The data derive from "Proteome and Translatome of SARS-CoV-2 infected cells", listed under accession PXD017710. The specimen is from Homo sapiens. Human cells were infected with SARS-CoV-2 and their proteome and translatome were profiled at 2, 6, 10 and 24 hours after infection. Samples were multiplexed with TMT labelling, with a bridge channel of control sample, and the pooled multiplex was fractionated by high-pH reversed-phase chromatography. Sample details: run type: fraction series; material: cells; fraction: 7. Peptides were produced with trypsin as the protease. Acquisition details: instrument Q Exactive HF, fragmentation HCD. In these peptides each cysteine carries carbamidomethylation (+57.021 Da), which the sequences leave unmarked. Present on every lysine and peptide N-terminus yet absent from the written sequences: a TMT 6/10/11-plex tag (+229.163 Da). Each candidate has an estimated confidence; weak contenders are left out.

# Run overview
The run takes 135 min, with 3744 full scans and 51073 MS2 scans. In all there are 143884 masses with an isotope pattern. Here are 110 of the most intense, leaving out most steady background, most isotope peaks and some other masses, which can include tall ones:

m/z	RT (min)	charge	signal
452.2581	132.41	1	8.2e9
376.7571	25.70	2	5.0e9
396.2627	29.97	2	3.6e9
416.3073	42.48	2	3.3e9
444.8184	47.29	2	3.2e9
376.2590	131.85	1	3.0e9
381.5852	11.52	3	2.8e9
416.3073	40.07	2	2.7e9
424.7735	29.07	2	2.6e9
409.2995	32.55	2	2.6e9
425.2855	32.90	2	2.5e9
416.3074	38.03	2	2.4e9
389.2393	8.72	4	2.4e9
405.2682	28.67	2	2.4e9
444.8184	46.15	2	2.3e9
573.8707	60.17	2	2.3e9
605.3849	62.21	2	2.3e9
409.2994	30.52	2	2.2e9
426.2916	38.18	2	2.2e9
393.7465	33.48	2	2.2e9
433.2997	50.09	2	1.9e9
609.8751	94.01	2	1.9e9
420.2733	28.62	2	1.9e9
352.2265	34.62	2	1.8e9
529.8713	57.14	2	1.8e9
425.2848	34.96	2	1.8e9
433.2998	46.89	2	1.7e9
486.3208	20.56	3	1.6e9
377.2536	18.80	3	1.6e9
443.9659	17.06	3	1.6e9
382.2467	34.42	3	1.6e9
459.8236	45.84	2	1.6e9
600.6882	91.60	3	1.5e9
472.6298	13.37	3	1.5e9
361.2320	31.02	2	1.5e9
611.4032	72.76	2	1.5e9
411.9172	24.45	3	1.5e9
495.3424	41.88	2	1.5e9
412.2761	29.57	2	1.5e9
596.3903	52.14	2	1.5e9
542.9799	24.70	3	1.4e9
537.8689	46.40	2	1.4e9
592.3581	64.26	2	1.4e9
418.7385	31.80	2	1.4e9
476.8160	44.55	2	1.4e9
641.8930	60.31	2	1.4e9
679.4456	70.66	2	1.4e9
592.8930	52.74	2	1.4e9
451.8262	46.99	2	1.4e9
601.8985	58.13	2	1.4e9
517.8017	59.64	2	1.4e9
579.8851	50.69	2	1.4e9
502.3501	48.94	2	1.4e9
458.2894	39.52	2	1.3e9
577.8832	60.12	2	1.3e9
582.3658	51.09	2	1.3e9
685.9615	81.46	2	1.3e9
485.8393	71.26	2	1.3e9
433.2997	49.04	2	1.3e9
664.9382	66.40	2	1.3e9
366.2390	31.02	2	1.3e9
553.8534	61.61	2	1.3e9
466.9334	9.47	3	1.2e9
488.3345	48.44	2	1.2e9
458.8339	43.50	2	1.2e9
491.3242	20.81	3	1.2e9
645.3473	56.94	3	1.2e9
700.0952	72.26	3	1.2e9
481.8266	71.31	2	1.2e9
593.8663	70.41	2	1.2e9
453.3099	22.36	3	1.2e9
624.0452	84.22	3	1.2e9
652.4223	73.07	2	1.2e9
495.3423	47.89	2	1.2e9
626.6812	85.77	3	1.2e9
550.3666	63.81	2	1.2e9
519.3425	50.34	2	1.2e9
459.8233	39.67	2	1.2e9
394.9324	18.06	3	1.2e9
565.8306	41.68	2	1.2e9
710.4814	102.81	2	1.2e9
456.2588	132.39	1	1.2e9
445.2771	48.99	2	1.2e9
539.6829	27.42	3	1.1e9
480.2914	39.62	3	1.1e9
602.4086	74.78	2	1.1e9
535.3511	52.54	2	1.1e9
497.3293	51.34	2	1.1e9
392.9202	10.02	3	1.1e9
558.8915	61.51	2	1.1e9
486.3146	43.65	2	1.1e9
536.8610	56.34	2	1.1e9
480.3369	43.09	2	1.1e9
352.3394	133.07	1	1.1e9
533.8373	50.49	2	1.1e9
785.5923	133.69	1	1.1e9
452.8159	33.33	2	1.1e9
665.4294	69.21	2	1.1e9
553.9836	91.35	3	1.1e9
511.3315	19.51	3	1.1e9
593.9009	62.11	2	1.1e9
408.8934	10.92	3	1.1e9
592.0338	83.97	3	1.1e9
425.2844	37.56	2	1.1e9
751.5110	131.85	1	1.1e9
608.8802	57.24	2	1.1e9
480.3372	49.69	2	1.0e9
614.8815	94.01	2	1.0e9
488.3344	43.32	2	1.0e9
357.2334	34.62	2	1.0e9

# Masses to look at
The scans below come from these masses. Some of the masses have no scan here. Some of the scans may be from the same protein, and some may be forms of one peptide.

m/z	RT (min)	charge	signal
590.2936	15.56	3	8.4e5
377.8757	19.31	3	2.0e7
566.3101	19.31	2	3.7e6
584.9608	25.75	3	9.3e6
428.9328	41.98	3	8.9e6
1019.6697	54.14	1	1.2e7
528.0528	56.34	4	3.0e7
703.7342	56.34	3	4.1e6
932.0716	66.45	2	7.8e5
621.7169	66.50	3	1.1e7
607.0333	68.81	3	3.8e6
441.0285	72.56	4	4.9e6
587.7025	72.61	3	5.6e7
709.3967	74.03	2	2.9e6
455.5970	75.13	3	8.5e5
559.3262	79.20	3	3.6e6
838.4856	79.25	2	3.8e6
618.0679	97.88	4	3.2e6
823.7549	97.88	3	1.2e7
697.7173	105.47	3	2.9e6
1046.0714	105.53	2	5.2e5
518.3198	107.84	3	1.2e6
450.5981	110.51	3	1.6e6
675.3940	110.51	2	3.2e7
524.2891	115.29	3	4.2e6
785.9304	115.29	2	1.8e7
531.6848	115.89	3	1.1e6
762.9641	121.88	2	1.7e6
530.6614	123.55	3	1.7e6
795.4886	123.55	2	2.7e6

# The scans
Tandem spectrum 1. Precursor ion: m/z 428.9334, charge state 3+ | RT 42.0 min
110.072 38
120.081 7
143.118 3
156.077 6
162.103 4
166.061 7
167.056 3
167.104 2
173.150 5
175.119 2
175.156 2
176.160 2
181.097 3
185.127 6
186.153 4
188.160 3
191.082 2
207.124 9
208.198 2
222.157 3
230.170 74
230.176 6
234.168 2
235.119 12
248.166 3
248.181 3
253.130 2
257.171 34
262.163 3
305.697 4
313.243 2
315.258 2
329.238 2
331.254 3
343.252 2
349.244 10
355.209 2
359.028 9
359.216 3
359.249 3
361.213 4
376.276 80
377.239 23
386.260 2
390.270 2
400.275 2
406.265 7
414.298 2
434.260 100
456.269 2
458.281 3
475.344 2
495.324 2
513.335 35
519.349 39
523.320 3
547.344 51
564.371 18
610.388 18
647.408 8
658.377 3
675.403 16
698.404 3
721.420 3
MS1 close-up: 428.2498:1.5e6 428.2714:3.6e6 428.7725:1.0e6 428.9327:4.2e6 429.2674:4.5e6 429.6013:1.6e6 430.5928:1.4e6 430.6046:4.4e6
Plausible peptides:
* FGLQPHK, probability 0.99
Protein: tRNA (uracil-5-)-methyltransferase homolog A (TRMT2A, Q8IZ69) (or a close relative)
Annotated peaks:
* 434.260 = b(2)
* 376.276 = y(1)
* 230.170 = tag ion
* 547.344 = b(3)
* 519.349 = a(3)
* 110.072 = imm. H
* 513.335 = y(2)
* 257.171 = y(2)++
* 377.239 = b(1)
* 610.388 = y(3)
* 675.403 = b(4)
* 235.119 = int PH
* 349.244 = a(1)
* 207.124 = int PH-CO
* 647.408 = a(4)
* 406.265 = a(2)
* 120.081 = imm. F
* 305.697 = y(3)++
* 361.213 = y(4)-NH3++
* 658.377 = b(4)-NH3
* 721.420 = y(4)-NH3
* 359.249 = y(1)-NH3
* 495.324 = y(2)-H2O

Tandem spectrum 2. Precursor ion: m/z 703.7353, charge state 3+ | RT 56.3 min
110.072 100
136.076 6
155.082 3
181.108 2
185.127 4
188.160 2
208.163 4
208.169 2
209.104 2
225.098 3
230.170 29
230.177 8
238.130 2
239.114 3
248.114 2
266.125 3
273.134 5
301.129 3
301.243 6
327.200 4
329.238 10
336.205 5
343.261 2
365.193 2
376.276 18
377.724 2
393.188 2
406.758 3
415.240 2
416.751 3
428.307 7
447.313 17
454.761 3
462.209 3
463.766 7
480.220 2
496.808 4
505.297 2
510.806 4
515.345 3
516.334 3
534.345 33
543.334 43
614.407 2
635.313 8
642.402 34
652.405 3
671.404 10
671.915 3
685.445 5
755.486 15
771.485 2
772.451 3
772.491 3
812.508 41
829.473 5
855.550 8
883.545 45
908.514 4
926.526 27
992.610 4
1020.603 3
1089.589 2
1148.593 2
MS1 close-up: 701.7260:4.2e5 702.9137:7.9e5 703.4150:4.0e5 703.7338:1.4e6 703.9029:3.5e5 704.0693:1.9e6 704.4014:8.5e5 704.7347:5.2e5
Plausible peptides:
* VVDVIGAHYPGTHSAK, probability 0.99
Protein: Galactocerebrosidase (GALC, P54803)
Annotated peaks:
* 110.072 = imm. H
* 883.545 = b(7)
* 543.334 = b(3)
* 812.508 = b(6)
* 642.402 = b(4)
* 534.345 = y(3)
* 230.170 = tag ion
* 926.526 = y(7)
* 376.276 = y(1)
* 447.313 = y(2)
* 755.486 = b(5)
* 671.404 = y(4)
* 329.238 = b(1)
* 855.550 = a(7)
* 428.307 = b(2)
* 463.766 = y(7)++
* 301.243 = a(1)
* 136.076 = imm. Y
* 336.205 = y(4)++
* 829.473 = y(6)
* 273.134 = int HY-CO
* 327.200 = y(4)-H2O++
* 510.806 = b(8)++
* 992.610 = a(8)
* 908.514 = y(7)-H2O
* 225.098 = int HS
* 301.129 = int HY
* 155.082 = int PG
* 454.761 = y(7)-H2O++
* 772.451 = y(5)
* 1020.603 = b(8)
* 516.334 = y(3)-H2O
* 239.114 = int TH
* 266.125 = int GAH
* 614.407 = a(4)
* 480.220 = int PGTHS
* 377.724 = y(5)-H2O++
* 181.108 = int AH-CO
* 393.188 = int PGTH
* 1089.589 = y(8)
* 209.104 = int AH
* 415.240 = y(6)++

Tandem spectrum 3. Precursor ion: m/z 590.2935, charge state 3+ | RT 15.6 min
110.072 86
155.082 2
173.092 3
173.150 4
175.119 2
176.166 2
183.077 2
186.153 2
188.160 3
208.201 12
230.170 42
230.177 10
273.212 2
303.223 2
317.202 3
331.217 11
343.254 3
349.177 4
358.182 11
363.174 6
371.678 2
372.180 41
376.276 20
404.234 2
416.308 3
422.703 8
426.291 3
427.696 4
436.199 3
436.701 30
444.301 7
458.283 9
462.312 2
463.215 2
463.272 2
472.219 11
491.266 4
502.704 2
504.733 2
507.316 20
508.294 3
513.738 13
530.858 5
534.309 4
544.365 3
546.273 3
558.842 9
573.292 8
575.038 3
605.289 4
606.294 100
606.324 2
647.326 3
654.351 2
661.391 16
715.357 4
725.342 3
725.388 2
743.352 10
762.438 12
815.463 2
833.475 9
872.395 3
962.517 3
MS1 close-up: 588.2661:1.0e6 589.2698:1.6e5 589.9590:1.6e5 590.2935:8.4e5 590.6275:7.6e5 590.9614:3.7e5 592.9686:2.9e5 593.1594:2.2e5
Plausible peptides:
* SSSDHEATAM(+15.99)MK, probability 0.98
Protein: Outer mitochondrial transmembrane helix translocase (ATAD1, Q8NBU5)
Annotated peaks:
* 606.294 = b(4)
* 110.072 = imm. H
* 230.170 = tag ion
* 372.180 = b(5)++
* 436.701 = b(6)++
* 376.276 = y(1)
* 507.316 = y(2)
* 661.391 = y(4)-CH4SO
* 513.738 = b(8)-H2O++
* 762.438 = y(5)-CH4SO
* 472.219 = b(7)++
* 743.352 = b(5)
* 833.475 = y(6)-CH4SO
* 573.292 = y(8)-H2O++
* 363.174 = b(5)-H2O++
* 491.266 = b(3)
* 715.357 = a(5)
* 427.696 = b(6)-H2O++
* 872.395 = b(6)
* 173.092 = int AT
* 317.202 = b(1)
* 725.342 = b(5)-H2O
* 962.517 = y(7)-CH4SO
* 654.351 = y(3)
* 463.215 = b(7)-H2O++
* 725.388 = y(4)
* 155.082 = int AT-H2O
* 463.272 = a(3)
* 404.234 = b(2)

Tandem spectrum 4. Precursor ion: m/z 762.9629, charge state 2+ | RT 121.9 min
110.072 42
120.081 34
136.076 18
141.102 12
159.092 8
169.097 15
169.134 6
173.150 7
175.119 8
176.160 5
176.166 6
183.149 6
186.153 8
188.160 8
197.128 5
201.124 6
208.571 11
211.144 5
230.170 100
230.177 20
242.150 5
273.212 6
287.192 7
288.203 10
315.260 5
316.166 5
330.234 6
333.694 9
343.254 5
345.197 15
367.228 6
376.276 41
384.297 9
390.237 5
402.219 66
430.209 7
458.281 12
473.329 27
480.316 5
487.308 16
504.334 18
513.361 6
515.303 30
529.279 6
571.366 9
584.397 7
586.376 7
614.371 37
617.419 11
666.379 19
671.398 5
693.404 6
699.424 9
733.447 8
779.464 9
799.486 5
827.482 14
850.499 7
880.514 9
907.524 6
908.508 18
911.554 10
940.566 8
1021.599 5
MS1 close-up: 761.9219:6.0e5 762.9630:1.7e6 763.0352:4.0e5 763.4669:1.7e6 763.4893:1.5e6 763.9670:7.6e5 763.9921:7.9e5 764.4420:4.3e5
Plausible peptides:
* GDIVFFLQK, probability 0.99
Protein: Exopolyphosphatase PRUNE1 (PRUNE1, Q86TP1)
Annotated peaks:
* 230.170 = tag ion
* 402.219 = b(2)
* 376.276 = y(1)
* 614.371 = b(4)
* 120.081 = imm. F
* 515.303 = b(3)
* 908.508 = b(6)
* 504.334 = y(2)
* 487.308 = a(3)
* 617.419 = y(3)
* 911.554 = y(5)
* 880.514 = a(6)
* 586.376 = a(4)
* 287.192 = b(1)
* 1021.599 = b(7)

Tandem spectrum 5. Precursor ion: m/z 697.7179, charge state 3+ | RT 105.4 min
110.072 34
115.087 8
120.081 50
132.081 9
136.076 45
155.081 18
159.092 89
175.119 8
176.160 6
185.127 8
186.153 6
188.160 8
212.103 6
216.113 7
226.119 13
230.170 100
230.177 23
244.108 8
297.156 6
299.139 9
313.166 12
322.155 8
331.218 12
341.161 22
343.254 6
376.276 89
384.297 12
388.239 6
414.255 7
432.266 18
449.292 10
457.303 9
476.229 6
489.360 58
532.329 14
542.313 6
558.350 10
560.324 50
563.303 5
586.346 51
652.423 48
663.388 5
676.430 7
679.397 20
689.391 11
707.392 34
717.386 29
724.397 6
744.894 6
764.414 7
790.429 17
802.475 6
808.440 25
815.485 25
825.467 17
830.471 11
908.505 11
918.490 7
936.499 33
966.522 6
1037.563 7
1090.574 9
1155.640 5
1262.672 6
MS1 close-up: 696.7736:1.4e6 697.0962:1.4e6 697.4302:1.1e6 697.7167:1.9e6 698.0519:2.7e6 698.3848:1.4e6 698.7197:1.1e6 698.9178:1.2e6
Plausible peptides:
* TTQFTQPGWYYLK, probability 0.99
Protein: Galactocerebrosidase (GALC, P54803)
Annotated peaks:
* 230.170 = tag ion
* 376.276 = y(1)
* 159.092 = imm. W
* 489.360 = y(2)
* 560.324 = b(3)
* 120.081 = imm. F
* 652.423 = y(3)
* 136.076 = imm. Y
* 707.392 = b(4)
* 936.499 = b(6)
* 815.485 = y(4)
* 808.440 = b(5)
* 341.161 = int PGW
* 679.397 = a(4)
* 155.081 = int PG
* 432.266 = b(2)
* 790.429 = b(5)-H2O
* 532.329 = a(3)
* 226.119 = int QP
* 331.218 = b(1)
* 908.505 = a(6)
* 1090.574 = b(8)
* 244.108 = int GW
* 918.490 = b(6)-H2O
* 414.255 = b(2)-H2O
* 216.113 = int GW-CO
* 542.313 = b(3)-H2O
* 1155.640 = y(7)

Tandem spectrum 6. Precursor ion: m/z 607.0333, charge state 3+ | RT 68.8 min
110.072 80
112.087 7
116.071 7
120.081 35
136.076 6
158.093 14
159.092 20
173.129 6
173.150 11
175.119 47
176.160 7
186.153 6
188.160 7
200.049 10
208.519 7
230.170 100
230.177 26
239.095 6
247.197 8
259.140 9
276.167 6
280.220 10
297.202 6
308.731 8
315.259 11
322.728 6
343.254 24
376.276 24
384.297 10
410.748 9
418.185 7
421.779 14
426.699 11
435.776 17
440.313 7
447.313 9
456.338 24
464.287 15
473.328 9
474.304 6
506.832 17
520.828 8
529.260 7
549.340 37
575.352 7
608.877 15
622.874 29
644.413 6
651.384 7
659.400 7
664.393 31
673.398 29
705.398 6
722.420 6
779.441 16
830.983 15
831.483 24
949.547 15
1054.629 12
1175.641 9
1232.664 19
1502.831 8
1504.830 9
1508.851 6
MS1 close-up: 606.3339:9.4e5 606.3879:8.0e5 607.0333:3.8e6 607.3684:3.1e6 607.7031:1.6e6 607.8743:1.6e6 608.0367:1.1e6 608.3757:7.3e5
Plausible peptides:
* KGPEGLGFTVVTR, probability 0.99
Protein: Partitioning defective 3 homolog B (PARD3B, Q8TEW8)
Annotated peaks:
* 230.170 = tag ion
* 175.119 = y(1)
* 549.340 = b(7)++
* 120.081 = imm. F
* 664.393 = b(9)-H2O++
* 673.398 = b(9)++
* 622.874 = b(8)++
* 1232.664 = y(12)
* 435.776 = b(4)++
* 779.441 = y(7)
* 464.287 = b(5)++
* 949.547 = y(9)
* 158.093 = y(1)-NH3
* 259.140 = y(2)-NH3
* 1175.641 = y(11)
* 520.828 = b(6)++
* 575.352 = y(5)
* 112.087 = imm. R-NH3
* 322.728 = b(2)++
* 474.304 = y(4)
* 705.398 = y(6)-NH3
* 722.420 = y(6)
* 276.167 = y(2)

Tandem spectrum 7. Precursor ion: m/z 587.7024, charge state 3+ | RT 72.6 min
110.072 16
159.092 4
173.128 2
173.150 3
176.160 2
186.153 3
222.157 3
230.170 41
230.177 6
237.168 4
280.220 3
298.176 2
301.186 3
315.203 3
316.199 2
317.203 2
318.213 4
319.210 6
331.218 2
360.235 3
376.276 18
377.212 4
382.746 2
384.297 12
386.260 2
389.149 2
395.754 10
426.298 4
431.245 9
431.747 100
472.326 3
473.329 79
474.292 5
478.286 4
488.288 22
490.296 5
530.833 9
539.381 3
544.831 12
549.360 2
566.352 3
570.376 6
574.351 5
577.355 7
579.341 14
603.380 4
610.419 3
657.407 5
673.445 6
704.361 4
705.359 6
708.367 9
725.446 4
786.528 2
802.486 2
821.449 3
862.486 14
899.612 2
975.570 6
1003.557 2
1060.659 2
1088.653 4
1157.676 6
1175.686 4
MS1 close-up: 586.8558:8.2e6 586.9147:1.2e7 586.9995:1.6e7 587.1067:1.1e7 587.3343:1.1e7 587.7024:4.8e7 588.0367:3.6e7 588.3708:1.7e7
Plausible peptides:
* KCDLISIPK, probability 0.99
Protein: Coronin-1C (CORO1C, Q9ULV4)
Annotated peaks:
* 431.747 = b(3)++
* 473.329 = y(2)
* 230.170 = tag ion
* 488.288 = b(4)++
* 376.276 = y(1)
* 862.486 = b(3)
* 579.341 = b(6)-H2O++
* 544.831 = b(5)++
* 975.570 = b(4)
* 673.445 = y(4)
* 1157.676 = b(6)-H2O
* 237.168 = y(2)++
* 1175.686 = b(6)
* 1088.653 = b(5)
* 786.528 = y(5)
* 298.176 = int SIP
* 1060.659 = a(5)
* 899.612 = y(6)
* 389.149 = int CDL

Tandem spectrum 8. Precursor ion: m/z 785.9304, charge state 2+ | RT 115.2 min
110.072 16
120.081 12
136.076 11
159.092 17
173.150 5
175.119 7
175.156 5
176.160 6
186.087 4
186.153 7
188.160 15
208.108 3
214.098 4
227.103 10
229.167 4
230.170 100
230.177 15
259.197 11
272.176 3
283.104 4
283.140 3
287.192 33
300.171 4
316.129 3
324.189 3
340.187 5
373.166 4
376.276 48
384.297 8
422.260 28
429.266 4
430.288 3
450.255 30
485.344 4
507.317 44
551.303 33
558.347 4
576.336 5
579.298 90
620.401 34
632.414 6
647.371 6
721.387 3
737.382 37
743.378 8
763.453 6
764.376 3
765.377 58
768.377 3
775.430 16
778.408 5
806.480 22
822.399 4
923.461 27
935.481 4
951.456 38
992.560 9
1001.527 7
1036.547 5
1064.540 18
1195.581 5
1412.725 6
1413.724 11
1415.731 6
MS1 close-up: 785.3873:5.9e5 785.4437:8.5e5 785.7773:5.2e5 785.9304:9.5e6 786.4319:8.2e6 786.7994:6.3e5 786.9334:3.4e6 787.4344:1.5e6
Plausible peptides:
* GYEWWLMK, probability 0.99
Protein: Galactocerebrosidase (GALC, P54803)
Annotated peaks:
* 230.170 = tag ion
* 579.298 = b(3)
* 765.377 = b(4)
* 376.276 = y(1)
* 507.317 = y(2)
* 951.456 = b(5)
* 737.382 = a(4)
* 620.401 = y(3)
* 287.192 = b(1)
* 551.303 = a(3)
* 450.255 = b(2)
* 422.260 = a(2)
* 923.461 = a(5)
* 806.480 = y(4)
* 1064.540 = b(6)
* 159.092 = imm. W
* 259.197 = a(1)
* 136.076 = imm. Y
* 992.560 = y(5)
* 1036.547 = a(6)
* 1195.581 = b(7)
* 373.166 = int WW
* 300.171 = int WL
* 316.129 = int EW
* 272.176 = int WL-CO

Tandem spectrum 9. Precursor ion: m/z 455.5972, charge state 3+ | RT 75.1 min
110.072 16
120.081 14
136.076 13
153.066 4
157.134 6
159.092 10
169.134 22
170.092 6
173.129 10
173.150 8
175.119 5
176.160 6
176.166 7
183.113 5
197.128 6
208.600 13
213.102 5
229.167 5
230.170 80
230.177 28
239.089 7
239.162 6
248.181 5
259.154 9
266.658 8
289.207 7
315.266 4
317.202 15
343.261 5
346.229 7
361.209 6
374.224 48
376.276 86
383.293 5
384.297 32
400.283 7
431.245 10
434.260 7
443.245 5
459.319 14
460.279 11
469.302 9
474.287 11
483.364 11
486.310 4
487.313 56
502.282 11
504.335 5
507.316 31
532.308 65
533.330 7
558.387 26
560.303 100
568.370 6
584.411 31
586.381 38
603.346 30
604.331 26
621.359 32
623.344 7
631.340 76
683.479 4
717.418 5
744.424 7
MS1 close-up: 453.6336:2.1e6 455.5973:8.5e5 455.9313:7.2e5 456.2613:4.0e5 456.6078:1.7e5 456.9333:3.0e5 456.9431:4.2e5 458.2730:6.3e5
Plausible peptides:
* SGWALNMK, probability 0.99
Protein: Tyrosine-protein kinase CSK (CSK, P41240)
Annotated peaks:
* 560.303 = b(3)
* 376.276 = y(1)
* 230.170 = tag ion
* 631.340 = b(4)
* 532.308 = a(3)
* 374.224 = b(2)
* 621.359 = y(3)
* 507.316 = y(2)
* 603.346 = y(3)-H2O
* 604.331 = y(3)-NH3
* 317.202 = b(1)
* 159.092 = imm. W
* 744.424 = b(5)
* 289.207 = a(1)
* 346.229 = a(2)
* 717.418 = y(4)-NH3

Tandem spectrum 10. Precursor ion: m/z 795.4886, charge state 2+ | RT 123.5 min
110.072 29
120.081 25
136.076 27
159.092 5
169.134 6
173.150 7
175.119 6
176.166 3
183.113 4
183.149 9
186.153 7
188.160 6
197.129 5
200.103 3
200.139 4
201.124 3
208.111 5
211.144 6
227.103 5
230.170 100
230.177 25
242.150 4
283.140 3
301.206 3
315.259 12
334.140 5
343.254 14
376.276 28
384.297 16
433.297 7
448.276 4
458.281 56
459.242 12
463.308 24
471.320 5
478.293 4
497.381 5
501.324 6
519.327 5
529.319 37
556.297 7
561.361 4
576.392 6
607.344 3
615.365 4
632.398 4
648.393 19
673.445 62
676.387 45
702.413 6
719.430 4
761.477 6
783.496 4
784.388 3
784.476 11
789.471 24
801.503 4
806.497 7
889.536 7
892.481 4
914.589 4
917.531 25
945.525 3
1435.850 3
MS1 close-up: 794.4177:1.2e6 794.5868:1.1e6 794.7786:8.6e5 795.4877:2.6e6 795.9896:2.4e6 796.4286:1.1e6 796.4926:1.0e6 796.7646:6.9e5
Plausible peptides:
* LDAFLQPLSK, probability 0.99
Protein: DNA mismatch repair protein Mlh1 (MLH1, P40692)
Annotated peaks:
* 230.170 = tag ion
* 673.445 = y(4)
* 458.281 = b(2)
* 676.387 = b(4)
* 529.319 = b(3)
* 376.276 = y(1)
* 120.081 = imm. F
* 917.531 = b(6)
* 789.471 = b(5)
* 463.308 = y(2)
* 648.393 = a(4)
* 343.254 = b(1)
* 315.259 = a(1)
* 784.476 = y(5)-NH3
* 183.149 = int PL-CO
* 889.536 = a(6)
* 211.144 = int PL
* 501.324 = a(3)
* 576.392 = y(3)
* 761.477 = a(5)
* 334.140 = int DAF
* 801.503 = y(5)
* 914.589 = y(6)
* 615.365 = y(9)-H2O++
* 183.113 = int LS-H2O
* 783.496 = y(5)-H2O
* 242.150 = int LQ
* 201.124 = int LS

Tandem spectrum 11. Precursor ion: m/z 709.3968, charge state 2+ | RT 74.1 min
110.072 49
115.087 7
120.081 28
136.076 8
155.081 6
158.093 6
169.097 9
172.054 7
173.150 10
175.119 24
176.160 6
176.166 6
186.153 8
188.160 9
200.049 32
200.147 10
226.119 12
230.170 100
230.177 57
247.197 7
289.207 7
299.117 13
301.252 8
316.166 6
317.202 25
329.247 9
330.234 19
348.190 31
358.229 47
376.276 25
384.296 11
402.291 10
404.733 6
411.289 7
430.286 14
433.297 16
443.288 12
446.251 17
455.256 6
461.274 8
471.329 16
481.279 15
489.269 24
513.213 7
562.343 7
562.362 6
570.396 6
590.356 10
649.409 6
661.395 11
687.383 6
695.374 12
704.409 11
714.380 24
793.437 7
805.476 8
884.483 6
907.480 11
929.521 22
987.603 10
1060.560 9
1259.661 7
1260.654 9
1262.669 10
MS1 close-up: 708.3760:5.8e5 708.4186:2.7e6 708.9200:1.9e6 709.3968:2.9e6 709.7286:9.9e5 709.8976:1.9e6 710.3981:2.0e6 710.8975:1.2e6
Plausible peptides:
* QMPQPAFTLR, probability 0.60
Protein: Isoform B of Caspase-10 (CASP10, Q92851-2) (or a close relative), if the peptide is right
Annotated peaks:
* 230.170 = tag ion
* 358.229 = b(1)
* 120.081 = imm. F
* 714.380 = b(4)
* 489.269 = b(2)
* 175.119 = y(1)
* 929.521 = y(8)
* 330.234 = a(1)
* 704.409 = y(6)
* 1060.560 = y(9)
* 461.274 = a(2)
* 687.383 = y(6)-NH3
* 316.166 = int PAF
* 158.093 = y(1)-NH3

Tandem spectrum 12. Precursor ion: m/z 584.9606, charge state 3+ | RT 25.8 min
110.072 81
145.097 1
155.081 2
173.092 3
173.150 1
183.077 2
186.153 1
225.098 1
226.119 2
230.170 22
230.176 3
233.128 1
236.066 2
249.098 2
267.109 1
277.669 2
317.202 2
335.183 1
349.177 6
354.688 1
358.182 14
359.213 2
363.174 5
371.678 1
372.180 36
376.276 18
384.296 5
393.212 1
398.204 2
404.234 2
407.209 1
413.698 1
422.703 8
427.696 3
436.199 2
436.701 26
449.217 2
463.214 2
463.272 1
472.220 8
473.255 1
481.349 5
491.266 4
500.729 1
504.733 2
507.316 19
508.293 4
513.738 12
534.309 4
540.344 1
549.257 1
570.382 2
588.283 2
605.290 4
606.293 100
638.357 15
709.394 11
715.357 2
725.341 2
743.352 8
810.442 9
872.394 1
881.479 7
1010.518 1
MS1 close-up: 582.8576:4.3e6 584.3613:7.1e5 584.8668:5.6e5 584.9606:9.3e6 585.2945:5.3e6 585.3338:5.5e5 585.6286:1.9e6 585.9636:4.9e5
Relative to scan 3, this peptide measures about 16.00 Da lighter. Recurring here: that scan's b(4), b(5), b(5)++, b(6), b(6)++, b(7)++, y(1) and y(2). Moved by the same mass: scan 3's y(3) to 638.357, y(4) to 709.394.
Plausible peptides:
* SSSDHEATAMMK, probability 0.99
Protein: Outer mitochondrial transmembrane helix translocase (ATAD1, Q8NBU5)
Annotated peaks:
* 606.293 = b(4)
* 110.072 = imm. H
* 372.180 = b(5)++
* 436.701 = b(6)++
* 230.170 = tag ion
* 507.316 = y(2)
* 376.276 = y(1)
* 638.357 = y(3)
* 513.738 = b(8)-H2O++
* 709.394 = y(4)
* 810.442 = y(5)
* 472.220 = b(7)++
* 743.352 = b(5)
* 881.479 = y(6)
* 363.174 = b(5)-H2O++
* 491.266 = b(3)
* 427.696 = b(6)-H2O++
* 173.092 = int AT
* 715.357 = a(5)
* 317.202 = b(1)
* 588.283 = b(4)-H2O
* 463.214 = b(7)-H2O++
* 404.234 = b(2)
* 155.081 = int AT-H2O
* 725.341 = b(5)-H2O
* 249.098 = int HE-H2O
* 267.109 = int HE
* 145.097 = int AT-CO
* 473.255 = b(3)-H2O
* 1010.518 = y(7)
* 549.257 = b(9)-H2O++
* 463.272 = a(3)
* 872.394 = b(6)

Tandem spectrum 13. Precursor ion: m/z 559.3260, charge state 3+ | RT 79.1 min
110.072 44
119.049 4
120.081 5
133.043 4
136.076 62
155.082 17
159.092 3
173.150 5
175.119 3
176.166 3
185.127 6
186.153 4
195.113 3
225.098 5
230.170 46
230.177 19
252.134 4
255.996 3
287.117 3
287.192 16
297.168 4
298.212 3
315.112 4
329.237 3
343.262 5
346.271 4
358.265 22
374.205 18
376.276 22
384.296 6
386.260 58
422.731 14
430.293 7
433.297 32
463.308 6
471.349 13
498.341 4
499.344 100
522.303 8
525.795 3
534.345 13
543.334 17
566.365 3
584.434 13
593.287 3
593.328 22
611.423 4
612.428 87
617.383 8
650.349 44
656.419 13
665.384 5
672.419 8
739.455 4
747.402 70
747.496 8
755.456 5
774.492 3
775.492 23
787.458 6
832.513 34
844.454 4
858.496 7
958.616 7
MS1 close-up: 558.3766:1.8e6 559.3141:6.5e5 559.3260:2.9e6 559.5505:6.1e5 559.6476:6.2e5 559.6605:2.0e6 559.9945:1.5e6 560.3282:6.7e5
Plausible peptides:
* GVLLYGPPGCGK, probability 0.99
Protein: Outer mitochondrial transmembrane helix translocase (ATAD1, Q8NBU5)
Annotated peaks:
* 499.344 = b(3)
* 612.428 = b(4)
* 747.402 = y(5)
* 136.076 = imm. Y
* 386.260 = b(2)
* 230.170 = tag ion
* 650.349 = y(4)
* 832.513 = b(6)
* 433.297 = y(2)
* 775.492 = b(5)
* 358.265 = a(2)
* 593.328 = y(3)
* 376.276 = y(1)
* 374.205 = y(5)++
* 155.082 = int GP
* 287.192 = b(1)
* 422.731 = y(6)++
* 584.434 = a(4)
* 471.349 = a(3)
* 747.496 = a(5)
* 133.043 = imm. C(cam)
* 315.112 = int PGC
* 252.134 = int GPP
* 844.454 = y(6)
* 297.168 = y(3)++
* 195.113 = int PP

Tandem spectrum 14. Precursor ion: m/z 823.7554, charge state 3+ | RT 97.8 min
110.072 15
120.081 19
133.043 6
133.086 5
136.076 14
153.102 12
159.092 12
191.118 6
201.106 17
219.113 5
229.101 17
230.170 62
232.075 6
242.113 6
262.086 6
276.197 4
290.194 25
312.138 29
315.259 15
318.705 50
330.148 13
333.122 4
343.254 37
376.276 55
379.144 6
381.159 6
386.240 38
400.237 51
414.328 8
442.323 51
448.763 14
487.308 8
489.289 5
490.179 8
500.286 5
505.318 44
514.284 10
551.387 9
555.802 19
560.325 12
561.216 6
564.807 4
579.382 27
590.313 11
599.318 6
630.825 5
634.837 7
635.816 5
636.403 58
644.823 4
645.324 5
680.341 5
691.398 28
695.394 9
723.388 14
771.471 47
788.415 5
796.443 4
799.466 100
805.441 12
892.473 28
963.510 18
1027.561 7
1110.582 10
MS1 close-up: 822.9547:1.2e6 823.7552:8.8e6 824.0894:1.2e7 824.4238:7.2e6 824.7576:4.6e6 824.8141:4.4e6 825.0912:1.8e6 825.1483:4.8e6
Plausible peptides:
* LVHGYPMTCAFASNWEK, probability 0.99
Protein: Sulfotransferase 1B1 (SULT1B1, O43704)
Annotated peaks:
* 799.466 = b(5)
* 230.170 = tag ion
* 636.403 = b(4)
* 376.276 = y(1)
* 400.237 = b(5)++
* 442.323 = b(2)
* 318.705 = b(4)++
* 771.471 = a(5)
* 505.318 = y(2)
* 343.254 = b(1)
* 312.138 = int PMT-H2O
* 892.473 = y(5)
* 691.398 = y(3)
* 579.382 = b(3)
* 290.194 = b(3)++
* 120.081 = imm. F
* 963.510 = y(6)
* 229.101 = int PM
* 201.106 = int PM-CO
* 110.072 = imm. H
* 315.259 = a(1)
* 136.076 = imm. Y
* 448.763 = b(6)++
* 330.148 = int PMT
* 805.441 = y(4)
* 159.092 = imm. W
* 1110.582 = y(7)
* 514.284 = b(7)++
* 551.387 = a(3)
* 414.328 = a(2)
* 490.179 = int PMTC
* 487.308 = y(2)-H2O
* 1027.561 = b(7)
* 133.043 = imm. C(cam)
* 262.086 = int TC
* 232.075 = int CA
* 561.216 = int PMTCA
* 379.144 = int CAF
* 191.118 = int AF-CO
* 219.113 = int AF
* 680.341 = b(10)++
* 645.324 = b(9)++ M+1
* 635.816 = b(9)-H2O++
* 788.415 = y(4)-NH3
* 333.122 = int TCA
* 564.807 = b(8)++
* 644.823 = b(9)++

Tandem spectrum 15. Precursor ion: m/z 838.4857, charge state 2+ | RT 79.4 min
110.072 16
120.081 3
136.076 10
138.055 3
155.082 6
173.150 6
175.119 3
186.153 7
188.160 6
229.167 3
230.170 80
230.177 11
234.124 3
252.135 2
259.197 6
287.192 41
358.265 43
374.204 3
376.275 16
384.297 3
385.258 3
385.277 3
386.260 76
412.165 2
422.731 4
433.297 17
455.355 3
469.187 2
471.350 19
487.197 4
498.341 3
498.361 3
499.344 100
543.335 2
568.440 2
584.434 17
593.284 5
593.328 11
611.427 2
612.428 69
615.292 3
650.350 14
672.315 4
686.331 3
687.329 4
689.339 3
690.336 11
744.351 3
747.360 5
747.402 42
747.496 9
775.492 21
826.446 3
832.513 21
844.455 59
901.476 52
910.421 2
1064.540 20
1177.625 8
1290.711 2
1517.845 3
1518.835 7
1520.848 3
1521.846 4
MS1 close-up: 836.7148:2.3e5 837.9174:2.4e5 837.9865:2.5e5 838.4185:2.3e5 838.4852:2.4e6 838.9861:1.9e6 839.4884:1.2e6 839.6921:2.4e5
Same neutral mass as scan 13, in a different charge state and at about the same time. Recurring here: scan 13's b(6), y(1), y(2), y(3), y(4), y(5), y(6) and y(6)++.
Plausible peptides:
* GVLLYGPPGCGK, probability 0.99
Protein: Outer mitochondrial transmembrane helix translocase (ATAD1, Q8NBU5)
Annotated peaks:
* 499.344 = b(3)
* 230.170 = tag ion
* 386.260 = b(2)
* 612.428 = b(4)
* 844.455 = y(6)
* 901.476 = y(7)
* 358.265 = a(2)
* 747.402 = y(5)
* 287.192 = b(1)
* 832.513 = b(6)
* 775.492 = b(5)
* 1064.540 = y(8)
* 471.350 = a(3)
* 584.434 = a(4)
* 433.297 = y(2)
* 376.275 = y(1)
* 650.350 = y(4)
* 593.328 = y(3)
* 136.076 = imm. Y
* 747.496 = a(5)
* 1177.625 = y(9)
* 259.197 = a(1)
* 155.082 = int GP
* 422.731 = y(6)++
* 412.165 = int PPGC
* 252.135 = int GPP
* 1290.711 = y(10)
* 469.187 = int PPGCG

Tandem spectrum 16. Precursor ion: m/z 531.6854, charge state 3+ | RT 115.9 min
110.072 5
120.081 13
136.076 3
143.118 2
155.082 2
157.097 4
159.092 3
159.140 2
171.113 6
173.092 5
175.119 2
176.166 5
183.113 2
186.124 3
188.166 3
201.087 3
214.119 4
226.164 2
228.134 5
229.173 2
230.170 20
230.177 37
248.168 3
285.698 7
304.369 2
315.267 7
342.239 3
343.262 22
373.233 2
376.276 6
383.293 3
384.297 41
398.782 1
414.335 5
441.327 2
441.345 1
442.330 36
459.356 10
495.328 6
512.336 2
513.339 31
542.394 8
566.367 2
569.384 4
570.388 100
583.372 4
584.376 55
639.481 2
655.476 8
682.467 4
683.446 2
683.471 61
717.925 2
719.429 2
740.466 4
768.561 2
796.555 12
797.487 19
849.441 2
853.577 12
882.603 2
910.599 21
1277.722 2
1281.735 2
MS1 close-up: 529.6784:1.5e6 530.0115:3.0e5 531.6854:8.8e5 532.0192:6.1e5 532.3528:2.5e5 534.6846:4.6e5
Plausible peptides: unassigned

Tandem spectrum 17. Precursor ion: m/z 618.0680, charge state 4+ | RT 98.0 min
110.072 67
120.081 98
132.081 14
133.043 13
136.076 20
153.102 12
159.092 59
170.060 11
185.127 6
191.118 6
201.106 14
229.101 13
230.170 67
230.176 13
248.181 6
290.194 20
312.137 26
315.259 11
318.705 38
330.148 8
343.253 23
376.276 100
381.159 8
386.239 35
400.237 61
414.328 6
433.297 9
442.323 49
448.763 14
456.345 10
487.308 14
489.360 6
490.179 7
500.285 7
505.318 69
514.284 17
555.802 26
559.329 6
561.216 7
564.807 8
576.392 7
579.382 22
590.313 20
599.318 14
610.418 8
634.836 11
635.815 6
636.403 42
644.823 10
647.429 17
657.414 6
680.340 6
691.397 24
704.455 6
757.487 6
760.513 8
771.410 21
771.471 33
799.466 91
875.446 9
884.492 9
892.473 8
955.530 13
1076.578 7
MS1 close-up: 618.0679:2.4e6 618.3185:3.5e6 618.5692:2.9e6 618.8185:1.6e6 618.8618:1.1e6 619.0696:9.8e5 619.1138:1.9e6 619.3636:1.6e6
Same neutral mass as scan 14, at another charge and at about the same time. The peaks in common include scan 14's b(7)++, b(8)++, b(9)++, b(10)++, y(1), y(2), y(3) and y(5).
Plausible peptides:
* LVHGYPMTCAFASNWEK, probability 0.99
Protein: Sulfotransferase 1B1 (SULT1B1, O43704)
Annotated peaks:
* 376.276 = y(1)
* 120.081 = imm. F
* 799.466 = b(5)
* 505.318 = y(2)
* 230.170 = tag ion
* 110.072 = imm. H
* 400.237 = b(5)++
* 159.092 = imm. W
* 442.323 = b(2)
* 636.403 = b(4)
* 318.705 = b(4)++
* 771.471 = a(5)
* 312.137 = int PMT-H2O
* 691.397 = y(3)
* 343.253 = b(1)
* 579.382 = b(3)
* 290.194 = b(3)++
* 136.076 = imm. Y
* 514.284 = b(7)++
* 201.106 = int PM-CO
* 487.308 = y(2)-H2O
* 448.763 = b(6)++
* 133.043 = imm. C(cam)
* 229.101 = int PM
* 315.259 = a(1)
* 644.823 = b(9)++
* 875.446 = y(5)-NH3
* 330.148 = int PMT
* 564.807 = b(8)++
* 892.473 = y(5)
* 561.216 = int PMTCA
* 490.179 = int PMTC
* 635.815 = b(9)-H2O++
* 414.328 = a(2)
* 680.340 = b(10)++

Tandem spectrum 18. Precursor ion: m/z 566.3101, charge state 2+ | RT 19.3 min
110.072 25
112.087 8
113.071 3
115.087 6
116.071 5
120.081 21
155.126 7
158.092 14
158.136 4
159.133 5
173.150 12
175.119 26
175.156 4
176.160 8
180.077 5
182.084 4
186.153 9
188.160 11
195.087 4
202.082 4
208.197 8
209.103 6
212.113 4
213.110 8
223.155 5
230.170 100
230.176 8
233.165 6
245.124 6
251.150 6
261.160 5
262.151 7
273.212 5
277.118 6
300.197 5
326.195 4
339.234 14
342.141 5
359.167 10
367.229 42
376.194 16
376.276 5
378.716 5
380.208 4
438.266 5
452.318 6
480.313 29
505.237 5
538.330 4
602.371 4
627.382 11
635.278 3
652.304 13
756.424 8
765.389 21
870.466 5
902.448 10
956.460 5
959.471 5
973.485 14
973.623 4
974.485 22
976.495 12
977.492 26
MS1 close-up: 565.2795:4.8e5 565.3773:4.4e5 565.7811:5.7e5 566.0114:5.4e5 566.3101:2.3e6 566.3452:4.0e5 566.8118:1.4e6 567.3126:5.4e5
Plausible peptides:
* HLFENSR, probability 0.99
Protein: Outer mitochondrial transmembrane helix translocase (ATAD1, Q8NBU5)
Annotated peaks:
* 230.170 = tag ion
* 367.229 = b(1)
* 480.313 = b(2)
* 175.119 = y(1)
* 110.072 = imm. H
* 120.081 = imm. F
* 765.389 = y(6)
* 376.194 = y(3)
* 339.234 = a(1)
* 158.092 = y(1)-NH3
* 652.304 = y(5)
* 627.382 = b(3)
* 359.167 = y(3)-NH3
* 112.087 = imm. R-NH3
* 756.424 = b(4)
* 262.151 = y(2)
* 245.124 = y(2)-NH3
* 452.318 = a(2)
* 277.118 = int FE
* 233.165 = int LF-CO
* 261.160 = int LF
* 505.237 = y(4)
* 870.466 = b(5)
* 378.716 = b(4)++
* 202.082 = int NS
* 635.278 = y(5)-NH3

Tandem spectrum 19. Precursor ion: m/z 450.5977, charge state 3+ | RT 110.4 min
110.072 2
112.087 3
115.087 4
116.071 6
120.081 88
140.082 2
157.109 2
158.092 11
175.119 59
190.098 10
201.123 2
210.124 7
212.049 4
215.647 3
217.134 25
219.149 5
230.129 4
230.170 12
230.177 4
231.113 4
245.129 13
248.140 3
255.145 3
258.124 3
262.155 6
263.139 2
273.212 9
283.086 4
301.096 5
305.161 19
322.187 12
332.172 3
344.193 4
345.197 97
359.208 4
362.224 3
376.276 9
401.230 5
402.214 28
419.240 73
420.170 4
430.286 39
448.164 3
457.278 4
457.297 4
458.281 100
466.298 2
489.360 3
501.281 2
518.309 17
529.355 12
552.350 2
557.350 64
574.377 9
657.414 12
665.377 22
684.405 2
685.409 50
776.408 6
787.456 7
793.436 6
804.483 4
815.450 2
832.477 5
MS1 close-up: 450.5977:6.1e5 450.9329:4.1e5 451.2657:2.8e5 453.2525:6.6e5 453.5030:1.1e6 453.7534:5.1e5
Plausible peptides:
* DIVQFVPFR, probability 0.99
Protein: Copine-3 (CPNE3, O75131) (or a close relative)
Annotated peaks:
* 458.281 = b(2)
* 345.197 = b(1)
* 120.081 = imm. F
* 419.240 = y(3)
* 557.350 = b(3)
* 175.119 = y(1)
* 685.409 = b(4)
* 430.286 = a(2)
* 402.214 = y(3)-NH3
* 217.134 = int PF-CO
* 665.377 = y(5)
* 305.161 = y(2)-NH3
* 518.309 = y(4)
* 245.129 = int PF
* 230.170 = tag ion
* 657.414 = a(4)
* 529.355 = a(3)
* 322.187 = y(2)
* 158.092 = y(1)-NH3
* 210.124 = y(3)++
* 776.408 = y(6)-NH3
* 793.436 = y(6)
* 832.477 = b(5)
* 401.230 = y(3)-H2O
* 804.483 = a(5)
* 112.087 = imm. R-NH3
* 501.281 = y(4)-NH3
* 157.109 = y(1)-H2O
* 815.450 = b(5)-NH3

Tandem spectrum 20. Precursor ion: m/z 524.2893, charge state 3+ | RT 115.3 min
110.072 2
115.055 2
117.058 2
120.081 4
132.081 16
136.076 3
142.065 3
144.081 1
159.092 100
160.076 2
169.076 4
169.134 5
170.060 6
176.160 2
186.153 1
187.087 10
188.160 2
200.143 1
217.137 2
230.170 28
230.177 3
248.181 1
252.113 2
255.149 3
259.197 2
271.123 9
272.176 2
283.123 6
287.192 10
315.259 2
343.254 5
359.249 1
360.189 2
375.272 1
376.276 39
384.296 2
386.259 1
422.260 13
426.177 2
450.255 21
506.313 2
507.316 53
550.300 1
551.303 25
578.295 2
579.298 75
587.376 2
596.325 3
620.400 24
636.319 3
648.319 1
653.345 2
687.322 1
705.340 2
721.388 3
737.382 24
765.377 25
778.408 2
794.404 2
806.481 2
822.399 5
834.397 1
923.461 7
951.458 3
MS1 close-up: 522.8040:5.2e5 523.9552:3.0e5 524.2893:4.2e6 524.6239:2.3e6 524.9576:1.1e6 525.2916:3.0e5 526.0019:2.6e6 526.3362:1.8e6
The same neutral mass as scan 8, in a different charge state and at about the same time. Recurring here: that scan's b(2), b(3), b(4), b(5), y(1), y(2), y(3) and y(4).
Plausible peptides:
* GYEWWLMK, probability 0.99
Protein: Galactocerebrosidase (GALC, P54803)
Annotated peaks:
* 159.092 = imm. W
* 579.298 = b(3)
* 507.316 = y(2)
* 376.276 = y(1)
* 230.170 = tag ion
* 765.377 = b(4)
* 551.303 = a(3)
* 737.382 = a(4)
* 620.400 = y(3)
* 450.255 = b(2)
* 422.260 = a(2)
* 287.192 = b(1)
* 923.461 = a(5)
* 951.458 = b(5)
* 136.076 = imm. Y
* 806.481 = y(4)
* 259.197 = a(1)
* 359.249 = y(1)-NH3

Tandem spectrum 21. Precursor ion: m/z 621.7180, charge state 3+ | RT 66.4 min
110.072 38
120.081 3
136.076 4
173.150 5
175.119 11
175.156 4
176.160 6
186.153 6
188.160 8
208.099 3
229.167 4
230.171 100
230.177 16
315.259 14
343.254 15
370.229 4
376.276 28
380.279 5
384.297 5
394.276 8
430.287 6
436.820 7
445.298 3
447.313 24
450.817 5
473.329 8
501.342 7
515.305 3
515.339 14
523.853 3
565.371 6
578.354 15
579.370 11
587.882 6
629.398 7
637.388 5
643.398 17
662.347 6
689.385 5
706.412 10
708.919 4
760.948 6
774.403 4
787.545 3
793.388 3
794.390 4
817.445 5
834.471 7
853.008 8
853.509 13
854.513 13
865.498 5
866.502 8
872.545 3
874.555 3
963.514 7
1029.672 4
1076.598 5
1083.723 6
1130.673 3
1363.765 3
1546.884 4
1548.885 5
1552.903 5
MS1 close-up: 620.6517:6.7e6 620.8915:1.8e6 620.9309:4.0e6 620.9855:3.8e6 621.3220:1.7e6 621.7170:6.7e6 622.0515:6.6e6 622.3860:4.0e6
Plausible peptides:
* ISKLEQQMAK, probability 0.99
Protein: Coronin-1C (CORO1C, Q9ULV4)
Annotated peaks:
* 230.171 = tag ion
* 376.276 = y(1)
* 447.313 = y(2)
* 643.398 = b(7)++
* 578.354 = y(3)
* 343.254 = b(1)
* 515.339 = b(5)++
* 315.259 = a(1)
* 579.370 = b(6)++
* 706.412 = y(4)
* 394.276 = b(3)++
* 834.471 = y(5)
* 963.514 = y(6)
* 430.287 = b(2)
* 760.948 = y(9)++
* 817.445 = y(5)-NH3
* 450.817 = b(4)++
* 1076.598 = y(7)
* 689.385 = y(4)-NH3
* 708.919 = b(8)++
* 1029.672 = b(5)
* 787.545 = b(3)

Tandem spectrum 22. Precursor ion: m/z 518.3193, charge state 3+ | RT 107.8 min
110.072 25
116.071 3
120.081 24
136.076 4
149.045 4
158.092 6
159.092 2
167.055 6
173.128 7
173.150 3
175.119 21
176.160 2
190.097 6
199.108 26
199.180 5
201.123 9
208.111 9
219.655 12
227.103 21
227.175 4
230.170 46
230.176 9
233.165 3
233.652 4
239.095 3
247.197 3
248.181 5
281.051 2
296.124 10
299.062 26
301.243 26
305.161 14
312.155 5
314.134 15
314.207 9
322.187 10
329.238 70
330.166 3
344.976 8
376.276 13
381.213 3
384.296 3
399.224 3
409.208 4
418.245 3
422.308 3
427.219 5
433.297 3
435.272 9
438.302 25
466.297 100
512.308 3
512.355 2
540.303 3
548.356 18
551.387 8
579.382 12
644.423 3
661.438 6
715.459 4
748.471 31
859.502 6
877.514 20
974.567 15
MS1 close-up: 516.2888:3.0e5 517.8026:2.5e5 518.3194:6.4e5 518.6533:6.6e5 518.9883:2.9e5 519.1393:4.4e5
Plausible peptides:
* VHIPESILIFR, probability 0.99
Protein: Exopolyphosphatase PRUNE1 (PRUNE1, Q86TP1)
Annotated peaks:
* 466.297 = b(2)
* 329.238 = b(1)
* 230.170 = tag ion
* 748.471 = y(6)
* 199.108 = int PE-CO
* 301.243 = a(1)
* 110.072 = imm. H
* 438.302 = a(2)
* 120.081 = imm. F
* 175.119 = y(1)
* 227.103 = int PE
* 877.514 = y(7)
* 548.356 = y(4)
* 974.567 = y(8)
* 314.134 = int PES
* 305.161 = y(2)-NH3
* 579.382 = b(3)
* 296.124 = int PES-H2O
* 322.187 = y(2)
* 314.207 = int SIL
* 201.123 = int SI
* 435.272 = y(3)
* 551.387 = a(3)
* 173.128 = int SI-CO
* 158.092 = y(1)-NH3
* 859.502 = y(7)-H2O
* 661.438 = y(5)
* 199.180 = int IL-CO
* 312.155 = int ESI-H2O
* 427.219 = int IPES
* 227.175 = int IL
* 233.652 = b(2)++
* 418.245 = y(3)-NH3
* 330.166 = int ESI
* 540.303 = int PESIL

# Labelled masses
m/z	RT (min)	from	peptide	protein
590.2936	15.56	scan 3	SSSDHEATAM(+15.99)MK	ATAD1
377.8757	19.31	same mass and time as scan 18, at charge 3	HLFENSR	ATAD1
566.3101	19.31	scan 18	HLFENSR	ATAD1
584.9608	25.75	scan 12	SSSDHEATAMMK	ATAD1
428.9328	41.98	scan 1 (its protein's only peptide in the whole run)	FGLQPHK	TRMT2A (or a close relative) (rests on one peptide)
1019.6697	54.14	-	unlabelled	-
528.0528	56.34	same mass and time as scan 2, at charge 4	VVDVIGAHYPGTHSAK	GALC
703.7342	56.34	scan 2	VVDVIGAHYPGTHSAK	GALC
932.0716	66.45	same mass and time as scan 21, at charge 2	ISKLEQQMAK	CORO1C
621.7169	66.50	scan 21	ISKLEQQMAK	CORO1C
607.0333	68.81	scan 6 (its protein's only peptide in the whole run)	KGPEGLGFTVVTR	PARD3B (rests on one peptide)
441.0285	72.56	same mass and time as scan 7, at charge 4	KCDLISIPK	CORO1C
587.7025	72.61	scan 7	KCDLISIPK	CORO1C
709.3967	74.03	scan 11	QMPQPAFTLR (uncertain)	CASP10 (or a close relative), if the peptide is right
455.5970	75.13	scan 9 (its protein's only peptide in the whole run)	SGWALNMK	CSK (rests on one peptide)
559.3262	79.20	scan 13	GVLLYGPPGCGK	ATAD1
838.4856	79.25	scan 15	GVLLYGPPGCGK	ATAD1
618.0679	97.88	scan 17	LVHGYPMTCAFASNWEK	SULT1B1
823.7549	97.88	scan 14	LVHGYPMTCAFASNWEK	SULT1B1
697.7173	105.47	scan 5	TTQFTQPGWYYLK	GALC
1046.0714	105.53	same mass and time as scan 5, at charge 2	TTQFTQPGWYYLK	GALC
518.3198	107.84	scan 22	VHIPESILIFR	PRUNE1
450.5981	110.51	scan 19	DIVQFVPFR	CPNE3 (or a close relative)
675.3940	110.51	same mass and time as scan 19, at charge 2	DIVQFVPFR	CPNE3 (or a close relative)
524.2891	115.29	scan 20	GYEWWLMK	GALC
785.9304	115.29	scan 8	GYEWWLMK	GALC
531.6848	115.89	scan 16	unlabelled	-
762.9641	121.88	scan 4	GDIVFFLQK	PRUNE1
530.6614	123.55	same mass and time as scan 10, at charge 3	LDAFLQPLSK	MLH1
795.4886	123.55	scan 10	LDAFLQPLSK	MLH1

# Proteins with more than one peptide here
- Scans 2, 5, 8 and 20: 3 peptides of Galactocerebrosidase (GALC, P54803). These scans cover residues 128-135, 246-261 and 347-359 of its 685 residues.
- Scans 3, 12, 13, 15 and 18: 3 peptides of Outer mitochondrial transmembrane helix translocase (ATAD1, Q8NBU5). These scans cover residues 115-121, 128-139 and 202-213 of its 361 residues.
- Scans 4 and 22: 2 peptides of Exopolyphosphatase PRUNE1 (PRUNE1, Q86TP1). These scans cover residues 67-86 of its 453 residues.
- Scans 7 and 21: 2 peptides of Coronin-1C (CORO1C, Q9ULV4). These scans cover residues 419-427 and 462-471 of its 474 residues.